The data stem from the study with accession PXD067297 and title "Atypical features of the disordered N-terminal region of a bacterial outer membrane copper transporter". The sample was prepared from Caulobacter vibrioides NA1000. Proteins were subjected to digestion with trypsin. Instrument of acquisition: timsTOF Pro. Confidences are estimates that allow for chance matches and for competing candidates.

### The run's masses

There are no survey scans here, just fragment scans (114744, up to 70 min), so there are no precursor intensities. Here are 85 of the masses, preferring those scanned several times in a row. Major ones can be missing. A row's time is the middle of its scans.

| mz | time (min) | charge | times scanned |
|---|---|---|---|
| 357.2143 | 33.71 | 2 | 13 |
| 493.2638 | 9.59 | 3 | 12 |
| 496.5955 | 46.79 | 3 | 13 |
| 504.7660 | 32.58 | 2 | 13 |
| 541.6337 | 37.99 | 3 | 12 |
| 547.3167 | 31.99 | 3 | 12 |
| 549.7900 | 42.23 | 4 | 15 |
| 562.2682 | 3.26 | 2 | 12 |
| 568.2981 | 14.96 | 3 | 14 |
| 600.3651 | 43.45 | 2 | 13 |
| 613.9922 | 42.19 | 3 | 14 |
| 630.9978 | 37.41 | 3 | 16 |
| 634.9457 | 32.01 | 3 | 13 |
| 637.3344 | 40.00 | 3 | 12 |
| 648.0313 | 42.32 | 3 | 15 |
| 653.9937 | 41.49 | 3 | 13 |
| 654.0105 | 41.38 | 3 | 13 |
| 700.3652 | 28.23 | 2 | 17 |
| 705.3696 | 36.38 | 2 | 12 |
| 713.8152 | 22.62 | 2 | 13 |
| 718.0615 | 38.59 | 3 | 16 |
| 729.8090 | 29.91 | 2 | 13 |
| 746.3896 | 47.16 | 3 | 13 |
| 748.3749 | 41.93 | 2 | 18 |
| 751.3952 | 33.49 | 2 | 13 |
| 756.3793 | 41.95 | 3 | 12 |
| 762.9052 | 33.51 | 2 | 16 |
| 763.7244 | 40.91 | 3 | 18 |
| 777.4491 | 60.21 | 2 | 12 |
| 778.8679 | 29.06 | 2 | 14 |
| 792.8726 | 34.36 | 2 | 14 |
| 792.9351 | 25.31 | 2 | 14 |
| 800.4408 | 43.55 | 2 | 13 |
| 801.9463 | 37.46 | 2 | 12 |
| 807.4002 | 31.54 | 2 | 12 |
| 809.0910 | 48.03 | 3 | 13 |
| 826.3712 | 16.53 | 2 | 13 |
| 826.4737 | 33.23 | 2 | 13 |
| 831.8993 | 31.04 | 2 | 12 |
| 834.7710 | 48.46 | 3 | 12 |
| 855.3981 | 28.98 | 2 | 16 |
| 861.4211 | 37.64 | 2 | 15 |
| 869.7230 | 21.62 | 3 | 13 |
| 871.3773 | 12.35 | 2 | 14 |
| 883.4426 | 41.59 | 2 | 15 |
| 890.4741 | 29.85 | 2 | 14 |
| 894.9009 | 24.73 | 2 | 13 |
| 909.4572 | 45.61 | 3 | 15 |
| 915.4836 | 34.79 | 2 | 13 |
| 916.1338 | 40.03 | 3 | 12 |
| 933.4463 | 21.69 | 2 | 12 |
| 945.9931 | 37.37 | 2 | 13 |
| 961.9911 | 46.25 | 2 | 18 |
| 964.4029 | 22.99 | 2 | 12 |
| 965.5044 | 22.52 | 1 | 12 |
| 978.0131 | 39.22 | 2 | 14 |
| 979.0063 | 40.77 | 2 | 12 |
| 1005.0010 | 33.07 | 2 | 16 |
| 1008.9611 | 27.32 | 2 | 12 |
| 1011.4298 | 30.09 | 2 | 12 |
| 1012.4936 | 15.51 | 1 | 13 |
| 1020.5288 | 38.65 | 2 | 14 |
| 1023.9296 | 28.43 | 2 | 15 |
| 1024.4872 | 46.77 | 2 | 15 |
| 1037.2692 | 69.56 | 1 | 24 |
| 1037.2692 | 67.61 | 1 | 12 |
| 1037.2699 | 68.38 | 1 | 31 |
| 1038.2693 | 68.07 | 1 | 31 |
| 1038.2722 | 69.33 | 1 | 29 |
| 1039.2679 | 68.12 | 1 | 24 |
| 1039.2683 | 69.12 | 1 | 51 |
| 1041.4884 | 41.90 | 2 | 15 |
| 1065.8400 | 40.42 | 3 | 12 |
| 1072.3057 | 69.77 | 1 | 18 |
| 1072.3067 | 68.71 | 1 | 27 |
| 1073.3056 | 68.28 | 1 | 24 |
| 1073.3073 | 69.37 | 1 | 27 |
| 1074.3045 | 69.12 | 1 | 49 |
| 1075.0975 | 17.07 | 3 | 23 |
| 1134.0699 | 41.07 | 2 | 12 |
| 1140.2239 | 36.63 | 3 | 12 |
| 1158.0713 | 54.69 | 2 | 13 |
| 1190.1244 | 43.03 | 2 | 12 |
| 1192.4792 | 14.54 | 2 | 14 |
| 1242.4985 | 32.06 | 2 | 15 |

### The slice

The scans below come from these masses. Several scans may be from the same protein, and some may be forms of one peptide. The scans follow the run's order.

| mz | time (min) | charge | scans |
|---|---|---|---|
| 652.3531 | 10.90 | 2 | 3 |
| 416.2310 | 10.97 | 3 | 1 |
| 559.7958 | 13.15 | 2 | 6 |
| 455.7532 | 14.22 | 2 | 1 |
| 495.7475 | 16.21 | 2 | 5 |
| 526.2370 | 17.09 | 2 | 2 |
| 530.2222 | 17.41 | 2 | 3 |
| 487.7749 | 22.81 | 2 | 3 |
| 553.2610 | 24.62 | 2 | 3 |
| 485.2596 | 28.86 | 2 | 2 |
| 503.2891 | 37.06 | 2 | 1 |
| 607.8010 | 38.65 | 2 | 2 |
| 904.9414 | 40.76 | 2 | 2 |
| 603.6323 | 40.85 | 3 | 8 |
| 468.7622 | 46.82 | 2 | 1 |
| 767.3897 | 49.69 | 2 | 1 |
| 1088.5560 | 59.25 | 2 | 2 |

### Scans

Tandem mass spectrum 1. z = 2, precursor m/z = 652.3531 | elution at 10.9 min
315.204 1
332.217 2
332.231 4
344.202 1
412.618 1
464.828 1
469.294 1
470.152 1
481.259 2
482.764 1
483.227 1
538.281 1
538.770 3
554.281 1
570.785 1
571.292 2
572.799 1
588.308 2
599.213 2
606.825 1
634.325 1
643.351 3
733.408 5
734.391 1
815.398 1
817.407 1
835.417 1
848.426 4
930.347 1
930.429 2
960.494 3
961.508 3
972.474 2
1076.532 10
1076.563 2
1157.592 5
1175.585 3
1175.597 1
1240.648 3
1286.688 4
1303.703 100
Assigned peaks: parent at 1303.70; y8 at 1076.53; b9 at 1157.59; y5 at 733.41; y2 at 332.23; y6 at 848.43; y8^2+ at 538.77; parent-H2O^2+ at 643.35; y7 at 961.51; b8 at 972.47; y9^2+ at 588.31; y7^2+ at 481.26; b7-H2O at 817.41; b7 at 835.42; a3 at 315.20; y3 at 469.29; b5-NH3 at 554.28; y9 at 1175.60; b9-NH3^2+ at 570.79
Peptide: KVDIDYTHK(+57.02)K (likely)

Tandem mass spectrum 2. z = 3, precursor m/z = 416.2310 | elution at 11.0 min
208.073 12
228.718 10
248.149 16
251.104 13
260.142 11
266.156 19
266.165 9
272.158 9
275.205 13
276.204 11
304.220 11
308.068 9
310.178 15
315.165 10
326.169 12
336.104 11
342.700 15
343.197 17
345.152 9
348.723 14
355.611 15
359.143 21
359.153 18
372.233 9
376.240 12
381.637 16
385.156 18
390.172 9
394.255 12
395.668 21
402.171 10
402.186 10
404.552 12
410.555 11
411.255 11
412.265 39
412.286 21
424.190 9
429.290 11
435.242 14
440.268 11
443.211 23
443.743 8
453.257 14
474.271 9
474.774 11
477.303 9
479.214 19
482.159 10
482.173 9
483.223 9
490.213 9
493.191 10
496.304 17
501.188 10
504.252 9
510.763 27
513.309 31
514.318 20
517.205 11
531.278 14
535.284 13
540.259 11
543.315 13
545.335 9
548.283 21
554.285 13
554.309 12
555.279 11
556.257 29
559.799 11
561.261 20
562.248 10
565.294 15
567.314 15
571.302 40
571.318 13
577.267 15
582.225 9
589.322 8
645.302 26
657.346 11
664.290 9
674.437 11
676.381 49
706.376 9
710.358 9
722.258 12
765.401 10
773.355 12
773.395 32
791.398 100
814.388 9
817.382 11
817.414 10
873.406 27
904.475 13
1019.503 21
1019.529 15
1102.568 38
Assigned peaks: y6 at 791.40; y5 at 676.38; b5 at 571.30; y3 at 412.27; y6-H2O at 773.40; y4 at 513.31; internal-VDID at 443.21; b3 at 343.20; y4-H2O^2+ at 248.15; y8 at 1019.53; b5-NH3 at 554.29; y7 at 904.48; y2 at 275.21; b3-NH3 at 326.17; y3-H2O at 394.26; y9^2+ at 559.80; internal-DYTH at 517.21; parent-NH3^3+ at 410.56; b7-H2O at 817.41; y7-H2O^2+ at 443.74
Peptide: KVDIDYTHKK (confident)

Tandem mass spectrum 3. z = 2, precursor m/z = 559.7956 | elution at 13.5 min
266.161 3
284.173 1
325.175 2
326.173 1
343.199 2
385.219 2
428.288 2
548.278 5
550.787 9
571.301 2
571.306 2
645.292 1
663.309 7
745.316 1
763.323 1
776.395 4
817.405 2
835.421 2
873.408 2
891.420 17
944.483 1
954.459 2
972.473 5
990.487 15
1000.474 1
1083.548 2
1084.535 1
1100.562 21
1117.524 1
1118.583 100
Relative to scan 2, the neutral mass is about 128.09 Da lighter. The peaks in common include that scan's b3 and b5. Moved by the same mass: scan 2's y3 to 284.17 (y2 here), y4 to 385.22 (y3 here), y5 to 548.28 (y4 here), y6 to 663.31 (y5 here), y7 to 776.40 (y6 here).
Assigned peaks: parent at 1118.58; y7 at 891.42; y8 at 990.49; parent-H2O^2+ at 550.79; y5 at 663.31; b8 at 972.47; y4 at 548.28; y6 at 776.40; y2-H2O at 266.16; y3 at 385.22; b3 at 343.20; b7 at 835.42; b5 at 571.31; b7-H2O at 817.41; b8-H2O at 954.46; y7-H2O at 873.41; a8 at 944.48; y5-H2O at 645.29; b3-NH3 at 326.17; y2 at 284.17
Peptide: KVDIDYTHK (confident)

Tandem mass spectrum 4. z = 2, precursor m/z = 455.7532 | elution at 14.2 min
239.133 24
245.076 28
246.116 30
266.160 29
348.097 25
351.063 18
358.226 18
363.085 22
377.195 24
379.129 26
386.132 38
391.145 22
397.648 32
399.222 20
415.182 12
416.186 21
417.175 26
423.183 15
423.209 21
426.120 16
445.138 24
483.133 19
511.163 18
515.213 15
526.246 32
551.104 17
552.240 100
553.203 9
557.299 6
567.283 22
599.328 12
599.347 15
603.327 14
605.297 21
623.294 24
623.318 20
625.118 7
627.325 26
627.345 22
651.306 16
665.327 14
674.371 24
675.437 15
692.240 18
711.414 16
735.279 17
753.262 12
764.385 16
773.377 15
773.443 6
Assigned peaks: b5 at 552.24; y6 at 674.37; b6 at 651.31; b7 at 764.39; y5 at 603.33; y7 at 773.44
Peptide: HVADEVIK (confident)

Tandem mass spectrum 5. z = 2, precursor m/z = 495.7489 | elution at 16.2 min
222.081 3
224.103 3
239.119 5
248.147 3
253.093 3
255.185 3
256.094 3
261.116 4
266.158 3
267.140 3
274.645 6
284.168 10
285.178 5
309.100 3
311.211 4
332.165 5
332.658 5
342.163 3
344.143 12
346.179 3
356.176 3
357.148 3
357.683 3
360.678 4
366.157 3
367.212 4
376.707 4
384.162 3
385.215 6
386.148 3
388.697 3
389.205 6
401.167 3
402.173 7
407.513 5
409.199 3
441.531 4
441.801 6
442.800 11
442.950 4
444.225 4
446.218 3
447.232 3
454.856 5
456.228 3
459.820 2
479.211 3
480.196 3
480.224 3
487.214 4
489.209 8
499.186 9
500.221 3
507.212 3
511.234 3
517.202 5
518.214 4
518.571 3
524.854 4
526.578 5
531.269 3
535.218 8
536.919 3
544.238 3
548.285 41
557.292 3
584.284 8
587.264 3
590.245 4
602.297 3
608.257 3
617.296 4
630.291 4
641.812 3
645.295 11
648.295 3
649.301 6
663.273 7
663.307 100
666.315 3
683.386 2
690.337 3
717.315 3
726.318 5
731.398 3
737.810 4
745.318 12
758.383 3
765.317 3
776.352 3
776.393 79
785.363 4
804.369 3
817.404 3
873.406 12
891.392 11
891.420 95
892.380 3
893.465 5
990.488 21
Against scan 3, the neutral mass is about 128.09 Da lighter. The peaks in common include scan 3's y2, y3, y4, y5, y6 and y7.
Assigned peaks: y5 at 663.31; y7 at 891.42; y6 at 776.39; y4 at 548.29; parent at 990.49; y7-H2O at 873.41; internal-DID at 344.14; y5-H2O at 645.30; y2 at 284.17; internal-YTH at 402.17; y4^2+ at 274.65; y3 at 385.22; internal-DYTH at 517.20; y5^2+ at 332.17; y3-H2O at 367.21; internal-DIDY at 507.21; y7^2+ at 446.22; y6^2+ at 388.70; y6-H2O at 758.38
Peptide: VDIDYTHK (confident)

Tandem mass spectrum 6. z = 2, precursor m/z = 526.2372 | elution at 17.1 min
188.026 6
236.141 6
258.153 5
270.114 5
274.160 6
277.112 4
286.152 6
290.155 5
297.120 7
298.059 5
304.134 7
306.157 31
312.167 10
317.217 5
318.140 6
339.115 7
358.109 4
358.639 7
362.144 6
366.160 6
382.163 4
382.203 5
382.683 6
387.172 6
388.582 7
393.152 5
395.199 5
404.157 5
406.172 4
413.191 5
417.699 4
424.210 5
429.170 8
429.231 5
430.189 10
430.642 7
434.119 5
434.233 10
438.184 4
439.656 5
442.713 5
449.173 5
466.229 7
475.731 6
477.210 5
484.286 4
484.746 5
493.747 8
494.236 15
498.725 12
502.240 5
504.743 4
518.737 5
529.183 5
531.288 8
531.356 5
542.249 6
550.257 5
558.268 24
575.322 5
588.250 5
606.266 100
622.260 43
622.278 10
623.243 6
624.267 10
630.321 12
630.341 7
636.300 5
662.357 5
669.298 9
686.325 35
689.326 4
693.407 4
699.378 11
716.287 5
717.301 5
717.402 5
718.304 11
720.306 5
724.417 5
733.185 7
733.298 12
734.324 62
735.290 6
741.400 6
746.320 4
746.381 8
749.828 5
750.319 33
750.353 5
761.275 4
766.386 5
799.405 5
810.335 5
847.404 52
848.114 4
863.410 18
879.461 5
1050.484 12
Assigned peaks: y5 at 606.27; y6 at 734.32; y7 at 847.40; y2 at 306.16; parent-CH4SO^2+ at 494.24; internal-QGQD at 429.17; y7^2+ at 424.21; y6-NH3 at 717.30; a3 at 290.16; y3-NH3 at 404.16; y5-H2O at 588.25; b7 at 746.32
Peptide: GM(+15.99)IQGQDMR (probable)

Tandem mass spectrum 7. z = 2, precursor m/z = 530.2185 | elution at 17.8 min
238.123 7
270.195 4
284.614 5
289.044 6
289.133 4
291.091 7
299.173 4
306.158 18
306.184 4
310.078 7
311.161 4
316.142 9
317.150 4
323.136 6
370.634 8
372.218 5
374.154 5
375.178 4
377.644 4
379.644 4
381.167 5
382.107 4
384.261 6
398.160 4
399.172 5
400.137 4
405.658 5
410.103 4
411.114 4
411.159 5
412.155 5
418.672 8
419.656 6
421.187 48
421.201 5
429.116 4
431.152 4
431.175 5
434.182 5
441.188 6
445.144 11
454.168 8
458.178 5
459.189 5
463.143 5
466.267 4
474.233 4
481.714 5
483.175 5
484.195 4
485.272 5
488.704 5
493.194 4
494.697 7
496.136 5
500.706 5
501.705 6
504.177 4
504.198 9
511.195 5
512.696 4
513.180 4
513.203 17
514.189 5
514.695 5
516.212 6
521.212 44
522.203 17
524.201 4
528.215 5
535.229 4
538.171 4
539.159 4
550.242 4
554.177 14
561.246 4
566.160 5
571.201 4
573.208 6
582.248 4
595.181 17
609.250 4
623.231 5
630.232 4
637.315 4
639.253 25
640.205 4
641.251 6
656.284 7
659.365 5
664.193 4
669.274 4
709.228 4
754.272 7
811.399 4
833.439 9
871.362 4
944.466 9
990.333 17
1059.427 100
Assigned peaks: parent at 1059.43; parent-H2O^2+ at 521.21; y2 at 306.16; y3 at 445.14; y6-H2O^2+ at 370.63; b7 at 754.27; y4 at 573.21; y8^2+ at 501.71; y6^2+ at 379.64; y5 at 630.23; y2-NH3 at 289.13; y7 at 871.36; y8-NH3^2+ at 493.19
Peptide: GMIQGQDMR, carrying an aluminium ion in place of three protons (+23.958 Da) at an undetermined site (likely)

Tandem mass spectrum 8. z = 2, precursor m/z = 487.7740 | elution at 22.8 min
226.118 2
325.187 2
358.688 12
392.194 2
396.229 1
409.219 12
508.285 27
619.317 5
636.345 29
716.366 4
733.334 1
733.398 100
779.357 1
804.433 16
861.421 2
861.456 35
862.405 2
Assigned peaks: y6 at 733.40; y8 at 861.46; y5 at 636.35; y4 at 508.29; y7 at 804.43; y6-NH3^2+ at 358.69; y3 at 409.22; y5-NH3 at 619.32; y6-NH3 at 716.37; y3-NH3 at 392.19; internal-PQV at 325.19; internal-PQ at 226.12
Peptide: IGAPQVAYR (confident)

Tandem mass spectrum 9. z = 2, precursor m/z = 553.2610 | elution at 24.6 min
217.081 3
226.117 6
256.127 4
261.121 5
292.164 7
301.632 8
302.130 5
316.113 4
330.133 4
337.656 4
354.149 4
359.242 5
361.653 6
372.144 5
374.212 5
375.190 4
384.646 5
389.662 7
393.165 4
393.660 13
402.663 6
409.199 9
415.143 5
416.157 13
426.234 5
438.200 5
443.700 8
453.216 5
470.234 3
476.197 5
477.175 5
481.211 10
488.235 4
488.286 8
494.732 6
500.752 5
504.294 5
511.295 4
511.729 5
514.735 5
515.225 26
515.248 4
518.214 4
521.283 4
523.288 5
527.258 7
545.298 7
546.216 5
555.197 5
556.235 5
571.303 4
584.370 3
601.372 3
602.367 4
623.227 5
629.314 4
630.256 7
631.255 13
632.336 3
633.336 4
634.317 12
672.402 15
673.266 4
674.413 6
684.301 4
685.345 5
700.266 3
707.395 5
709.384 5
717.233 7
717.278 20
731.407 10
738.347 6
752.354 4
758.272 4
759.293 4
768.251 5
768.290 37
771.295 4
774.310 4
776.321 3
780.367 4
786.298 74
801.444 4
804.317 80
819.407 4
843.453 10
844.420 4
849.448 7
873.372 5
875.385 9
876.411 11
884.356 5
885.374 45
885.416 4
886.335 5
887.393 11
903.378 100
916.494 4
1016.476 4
Assigned peaks: b8 at 903.38; b7 at 804.32; b7-H2O at 786.30; b8-H2O at 885.37; b4 at 515.23; b6 at 717.28; b7-H2O^2+ at 393.66; b3 at 416.16; a8 at 875.39; b5 at 630.26; b7^2+ at 402.66; b9 at 1016.48; a7 at 776.32
Peptide: YHDVDSSVLA (confident)

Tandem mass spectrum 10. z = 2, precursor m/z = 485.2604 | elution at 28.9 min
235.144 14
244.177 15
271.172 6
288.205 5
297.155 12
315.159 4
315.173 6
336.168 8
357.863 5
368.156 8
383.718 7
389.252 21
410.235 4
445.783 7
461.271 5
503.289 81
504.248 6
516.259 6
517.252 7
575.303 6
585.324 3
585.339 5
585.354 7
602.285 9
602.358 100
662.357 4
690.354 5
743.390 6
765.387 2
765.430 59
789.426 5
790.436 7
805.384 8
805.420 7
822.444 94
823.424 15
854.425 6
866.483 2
Assigned peaks: y5 at 602.36; y7 at 822.44; y4 at 503.29; y6 at 765.43; y3 at 389.25; b3 at 368.16; y7-NH3 at 805.42; y2-NH3 at 271.17; y2 at 288.21; y5-NH3 at 585.34
Peptide: FGYVNTLR (confident)

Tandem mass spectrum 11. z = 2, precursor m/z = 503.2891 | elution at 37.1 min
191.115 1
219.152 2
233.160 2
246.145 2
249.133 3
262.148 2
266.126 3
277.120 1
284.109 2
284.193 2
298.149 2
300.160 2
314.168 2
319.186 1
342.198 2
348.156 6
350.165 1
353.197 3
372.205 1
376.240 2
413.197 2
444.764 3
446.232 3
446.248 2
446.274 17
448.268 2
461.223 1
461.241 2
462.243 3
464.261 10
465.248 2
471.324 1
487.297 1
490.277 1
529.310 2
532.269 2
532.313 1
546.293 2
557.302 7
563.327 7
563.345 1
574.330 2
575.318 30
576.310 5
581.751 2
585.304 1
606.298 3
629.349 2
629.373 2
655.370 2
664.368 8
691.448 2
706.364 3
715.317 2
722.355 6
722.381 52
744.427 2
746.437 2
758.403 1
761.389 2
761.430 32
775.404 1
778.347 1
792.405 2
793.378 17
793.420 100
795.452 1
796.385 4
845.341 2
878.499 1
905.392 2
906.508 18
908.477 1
Assigned peaks: y7 at 793.42; y6 at 722.38; y5 at 575.32; y8 at 906.51; y4 at 446.27; y5-H2O at 557.30; internal-AFE at 348.16; b6-H2O at 655.37; b7 at 744.43; b3 at 284.19; internal-LAFE at 461.24; y2 at 262.15; internal-EIA at 314.17; internal-FE at 277.12; y7-H2O at 775.40
Peptide: VLAFEIASR (confident)

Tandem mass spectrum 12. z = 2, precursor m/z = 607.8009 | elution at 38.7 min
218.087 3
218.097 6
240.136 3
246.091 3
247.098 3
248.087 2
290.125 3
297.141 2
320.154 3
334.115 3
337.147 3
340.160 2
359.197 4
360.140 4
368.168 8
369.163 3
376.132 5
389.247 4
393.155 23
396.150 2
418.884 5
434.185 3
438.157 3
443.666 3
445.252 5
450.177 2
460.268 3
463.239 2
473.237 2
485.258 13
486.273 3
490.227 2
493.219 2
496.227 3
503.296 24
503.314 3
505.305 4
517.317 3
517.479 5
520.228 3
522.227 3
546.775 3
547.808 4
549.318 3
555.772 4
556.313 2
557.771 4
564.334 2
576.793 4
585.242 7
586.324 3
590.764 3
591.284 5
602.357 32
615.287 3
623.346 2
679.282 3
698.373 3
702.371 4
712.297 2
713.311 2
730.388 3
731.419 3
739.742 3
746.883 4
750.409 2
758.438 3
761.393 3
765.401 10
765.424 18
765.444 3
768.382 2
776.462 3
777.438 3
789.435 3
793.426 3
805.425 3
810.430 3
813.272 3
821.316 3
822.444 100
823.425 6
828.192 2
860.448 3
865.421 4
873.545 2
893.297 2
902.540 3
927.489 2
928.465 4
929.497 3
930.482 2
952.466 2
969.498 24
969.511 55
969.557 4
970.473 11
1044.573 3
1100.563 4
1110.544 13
Relative to scan 10, this peptide measures about 245.08 Da heavier. Recurring here: scan 10's y3, y4, y5, y6 and y7.
Assigned peaks: y7 at 822.44; y8 at 969.51; y5 at 602.36; y4 at 503.30; b3 at 393.16; y6 at 765.42; y8^2+ at 485.26; a2 at 218.10; b3-NH3 at 376.13; y9 at 1100.56; y3 at 389.25; b2 at 246.09; y4-NH3 at 486.27; y7-NH3 at 805.43; b4 at 450.18
Peptide: NMFGYVNTLR (confident)

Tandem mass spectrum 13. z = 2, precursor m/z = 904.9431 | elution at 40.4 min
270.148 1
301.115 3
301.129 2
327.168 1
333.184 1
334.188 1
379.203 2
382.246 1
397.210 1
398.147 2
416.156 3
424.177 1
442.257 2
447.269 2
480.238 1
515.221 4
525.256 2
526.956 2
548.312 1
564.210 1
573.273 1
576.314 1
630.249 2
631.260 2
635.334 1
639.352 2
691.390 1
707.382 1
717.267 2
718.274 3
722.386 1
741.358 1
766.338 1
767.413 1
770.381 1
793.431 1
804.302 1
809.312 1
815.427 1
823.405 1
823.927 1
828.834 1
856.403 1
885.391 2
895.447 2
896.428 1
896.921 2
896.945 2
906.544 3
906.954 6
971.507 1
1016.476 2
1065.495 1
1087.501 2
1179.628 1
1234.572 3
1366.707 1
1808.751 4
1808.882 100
Relative to scan 9, this peptide measures about 703.36 Da heavier. The peaks in common include scan 9's b3, b4, b5, b7 and b9.
Assigned peaks: parent at 1808.88; b4 at 515.22; b3 at 416.16; b11 at 1234.57; b2 at 301.13; b5 at 630.25; b10 at 1087.50; b9 at 1016.48; b3-H2O at 398.15; y6 at 722.39; y7 at 793.43; parent-NH3^2+ at 896.43; y11 at 1179.63; b7 at 804.30; y3 at 333.18; y15^2+ at 823.41
Peptide: YHDVDSSVLAFEIASR (probable)

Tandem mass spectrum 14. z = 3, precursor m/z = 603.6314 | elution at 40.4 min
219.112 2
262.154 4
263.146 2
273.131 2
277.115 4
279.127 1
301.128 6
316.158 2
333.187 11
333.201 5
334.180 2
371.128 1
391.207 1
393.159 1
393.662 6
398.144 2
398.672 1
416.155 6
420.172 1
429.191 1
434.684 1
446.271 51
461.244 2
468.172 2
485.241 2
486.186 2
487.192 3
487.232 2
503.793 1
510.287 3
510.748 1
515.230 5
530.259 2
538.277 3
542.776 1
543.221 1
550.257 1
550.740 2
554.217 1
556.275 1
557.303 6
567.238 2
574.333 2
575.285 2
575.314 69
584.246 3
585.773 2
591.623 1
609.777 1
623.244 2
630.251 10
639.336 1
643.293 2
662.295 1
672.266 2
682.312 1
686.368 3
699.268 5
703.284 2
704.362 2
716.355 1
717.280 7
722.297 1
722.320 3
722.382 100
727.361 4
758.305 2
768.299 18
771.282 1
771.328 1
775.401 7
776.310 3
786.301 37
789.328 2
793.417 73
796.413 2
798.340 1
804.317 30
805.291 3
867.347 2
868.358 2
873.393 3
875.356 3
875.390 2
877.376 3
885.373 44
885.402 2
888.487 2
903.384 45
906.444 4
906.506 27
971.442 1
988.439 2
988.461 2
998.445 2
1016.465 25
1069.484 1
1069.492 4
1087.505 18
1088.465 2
Same neutral mass as scan 13, in a different charge state and at about the same time. Recurring here: scan 13's b4, b5, b7, b9, b10, y3, y6 and y7.
Assigned peaks: y6 at 722.38; y7 at 793.42; y5 at 575.31; y4 at 446.27; b8 at 903.38; b8-H2O at 885.37; b7-H2O at 786.30; b7 at 804.32; y8 at 906.51; b9 at 1016.47; b10 at 1087.51; y3 at 333.19; b5 at 630.25; b6 at 717.28; y7-H2O at 775.40; b2 at 301.13; b3 at 416.16; b7-H2O^2+ at 393.66; y5-H2O at 557.30; b6-H2O at 699.27; b4 at 515.23; b10-H2O at 1069.49; y2 at 262.15; a4 at 487.23; y6-H2O at 704.36; y3-NH3 at 316.16; b9-H2O at 998.45; y8-H2O at 888.49; a8 at 875.39; a2 at 273.13; b3-H2O at 398.14; internal-AF at 219.11; b12^2+ at 682.31
Peptide: YHDVDSSVLAFEIASR (confident)

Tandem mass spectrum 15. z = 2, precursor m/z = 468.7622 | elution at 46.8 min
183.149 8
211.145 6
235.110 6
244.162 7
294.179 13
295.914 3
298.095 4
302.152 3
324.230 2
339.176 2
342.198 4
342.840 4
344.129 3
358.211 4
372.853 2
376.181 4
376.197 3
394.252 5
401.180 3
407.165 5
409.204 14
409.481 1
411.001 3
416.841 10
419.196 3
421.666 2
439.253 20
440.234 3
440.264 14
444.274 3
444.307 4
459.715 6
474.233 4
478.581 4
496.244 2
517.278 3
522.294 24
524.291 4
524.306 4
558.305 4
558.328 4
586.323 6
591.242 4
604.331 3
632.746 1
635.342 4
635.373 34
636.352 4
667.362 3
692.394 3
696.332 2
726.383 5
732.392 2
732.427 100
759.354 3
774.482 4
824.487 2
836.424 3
Assigned peaks: y6 at 732.43; y5 at 635.37; y4 at 522.29; internal-PLID at 439.25; y3 at 409.20; y2 at 294.18; internal-PL-CO at 183.15; internal-PLIDF at 586.32; internal-PL at 211.15; internal-LID at 342.20; y6-NH3^2+ at 358.21; b3 at 302.15
Peptide: GFPLIDFK (confident)

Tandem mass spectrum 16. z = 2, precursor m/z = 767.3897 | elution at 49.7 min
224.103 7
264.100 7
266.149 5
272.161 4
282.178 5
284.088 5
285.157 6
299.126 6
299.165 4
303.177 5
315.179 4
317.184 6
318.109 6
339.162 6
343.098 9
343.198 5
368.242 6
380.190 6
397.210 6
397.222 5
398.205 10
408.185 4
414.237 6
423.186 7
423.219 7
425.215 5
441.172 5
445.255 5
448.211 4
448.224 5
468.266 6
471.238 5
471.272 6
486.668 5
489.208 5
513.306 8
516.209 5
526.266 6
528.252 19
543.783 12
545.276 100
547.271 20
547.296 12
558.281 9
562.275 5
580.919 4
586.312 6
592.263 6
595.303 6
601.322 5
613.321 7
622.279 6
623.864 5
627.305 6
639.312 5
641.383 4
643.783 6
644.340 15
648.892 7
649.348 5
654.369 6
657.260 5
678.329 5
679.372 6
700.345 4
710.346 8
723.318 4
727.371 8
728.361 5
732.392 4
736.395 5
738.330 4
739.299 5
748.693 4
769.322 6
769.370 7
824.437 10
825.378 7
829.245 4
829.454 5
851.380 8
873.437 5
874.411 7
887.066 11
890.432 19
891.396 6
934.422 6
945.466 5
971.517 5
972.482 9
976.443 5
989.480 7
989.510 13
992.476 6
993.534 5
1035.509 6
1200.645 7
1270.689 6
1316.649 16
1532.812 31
Assigned peaks: y5 at 545.28; y5-NH3 at 528.25; b9 at 890.43; y6 at 644.34; b10 at 989.51; b10-NH3 at 972.48; b8 at 727.37; b8-NH3 at 710.35; y2 at 264.10; y6-NH3 at 627.31; internal-VNA at 285.16; y3-NH3 at 318.11; y9 at 992.48; b13 at 1270.69; internal-PLA at 282.18; b5-H2O at 425.22; y4 at 448.22; b7-NH3 at 639.31; internal-ATV at 272.16
Peptide: GNATVVNAYVPLANM (probable)

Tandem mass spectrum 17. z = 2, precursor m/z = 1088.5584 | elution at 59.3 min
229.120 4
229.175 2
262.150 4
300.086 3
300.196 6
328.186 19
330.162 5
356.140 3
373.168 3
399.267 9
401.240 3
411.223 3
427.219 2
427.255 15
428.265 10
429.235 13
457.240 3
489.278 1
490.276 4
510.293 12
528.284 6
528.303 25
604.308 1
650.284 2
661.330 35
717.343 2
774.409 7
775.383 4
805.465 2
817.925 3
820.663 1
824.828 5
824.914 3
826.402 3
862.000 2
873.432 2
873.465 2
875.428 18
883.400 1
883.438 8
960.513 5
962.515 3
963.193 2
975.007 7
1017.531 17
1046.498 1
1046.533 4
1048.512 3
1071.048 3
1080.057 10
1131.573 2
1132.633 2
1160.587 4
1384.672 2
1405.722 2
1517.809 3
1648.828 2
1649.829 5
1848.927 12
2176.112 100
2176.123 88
Assigned peaks: parent at 2176.11; y6 at 661.33; b5 at 528.30; b3 at 328.19; y16^2+ at 875.43; y10 at 1017.53; b4 at 427.26; internal-EVVT at 429.24; y17 at 1848.93; b5-H2O at 510.29; parent-NH3^2+ at 1080.06; b8 at 883.44; y7 at 774.41; a3 at 300.20; y9 at 960.51; b2 at 229.12; y2 at 262.15; y15^2+ at 824.91; internal-VTPE at 427.22; y8 at 873.47; y15 at 1648.83; y4 at 489.28; b9 at 1046.50; y5 at 604.31
Peptide: VEVVTPEEYLGSVIGDLNSR (confident)

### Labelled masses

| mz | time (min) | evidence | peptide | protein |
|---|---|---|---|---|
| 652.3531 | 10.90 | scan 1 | KVDIDYTHK(+57.02)K (uncertain) | fusA, if the peptide is right |
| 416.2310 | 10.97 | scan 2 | KVDIDYTHKK | fusA |
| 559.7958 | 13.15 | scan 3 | KVDIDYTHK | fusA |
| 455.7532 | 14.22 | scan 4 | HVADEVIK | fusA |
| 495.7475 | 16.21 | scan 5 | VDIDYTHK | fusA |
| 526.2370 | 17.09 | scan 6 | GM(+15.99)IQGQDMR | fusA |
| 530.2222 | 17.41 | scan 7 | GMIQGQDMR with an aluminium ion in place of three protons (+23.958 Da); the site is not settled (uncertain) | fusA, if the peptide is right |
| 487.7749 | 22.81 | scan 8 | IGAPQVAYR | fusA |
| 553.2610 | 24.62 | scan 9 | YHDVDSSVLA | fusA |
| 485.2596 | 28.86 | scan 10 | FGYVNTLR | fusA |
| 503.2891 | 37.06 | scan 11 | VLAFEIASR | fusA |
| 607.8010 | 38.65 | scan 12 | NMFGYVNTLR | fusA |
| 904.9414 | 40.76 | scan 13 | YHDVDSSVLAFEIASR | fusA |
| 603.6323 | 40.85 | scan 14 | YHDVDSSVLAFEIASR | fusA |
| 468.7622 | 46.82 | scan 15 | GFPLIDFK | fusA |
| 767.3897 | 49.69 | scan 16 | GNATVVNAYVPLANM | fusA |
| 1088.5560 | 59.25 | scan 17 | VEVVTPEEYLGSVIGDLNSR | fusA |

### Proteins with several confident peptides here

- Scans 2, 3, 4, 5, 6, 8, 9, 10, 11, 12, 13, 14, 15, 16 and 17: 14 peptides of Elongation factor G (fusA, B8H414). These scans cover residues 476-484, 490-499, 557-564, 572-587, 608-627, 629-660 and 682-689 of its 692 residues. Scans 1 and 7 may belong here too.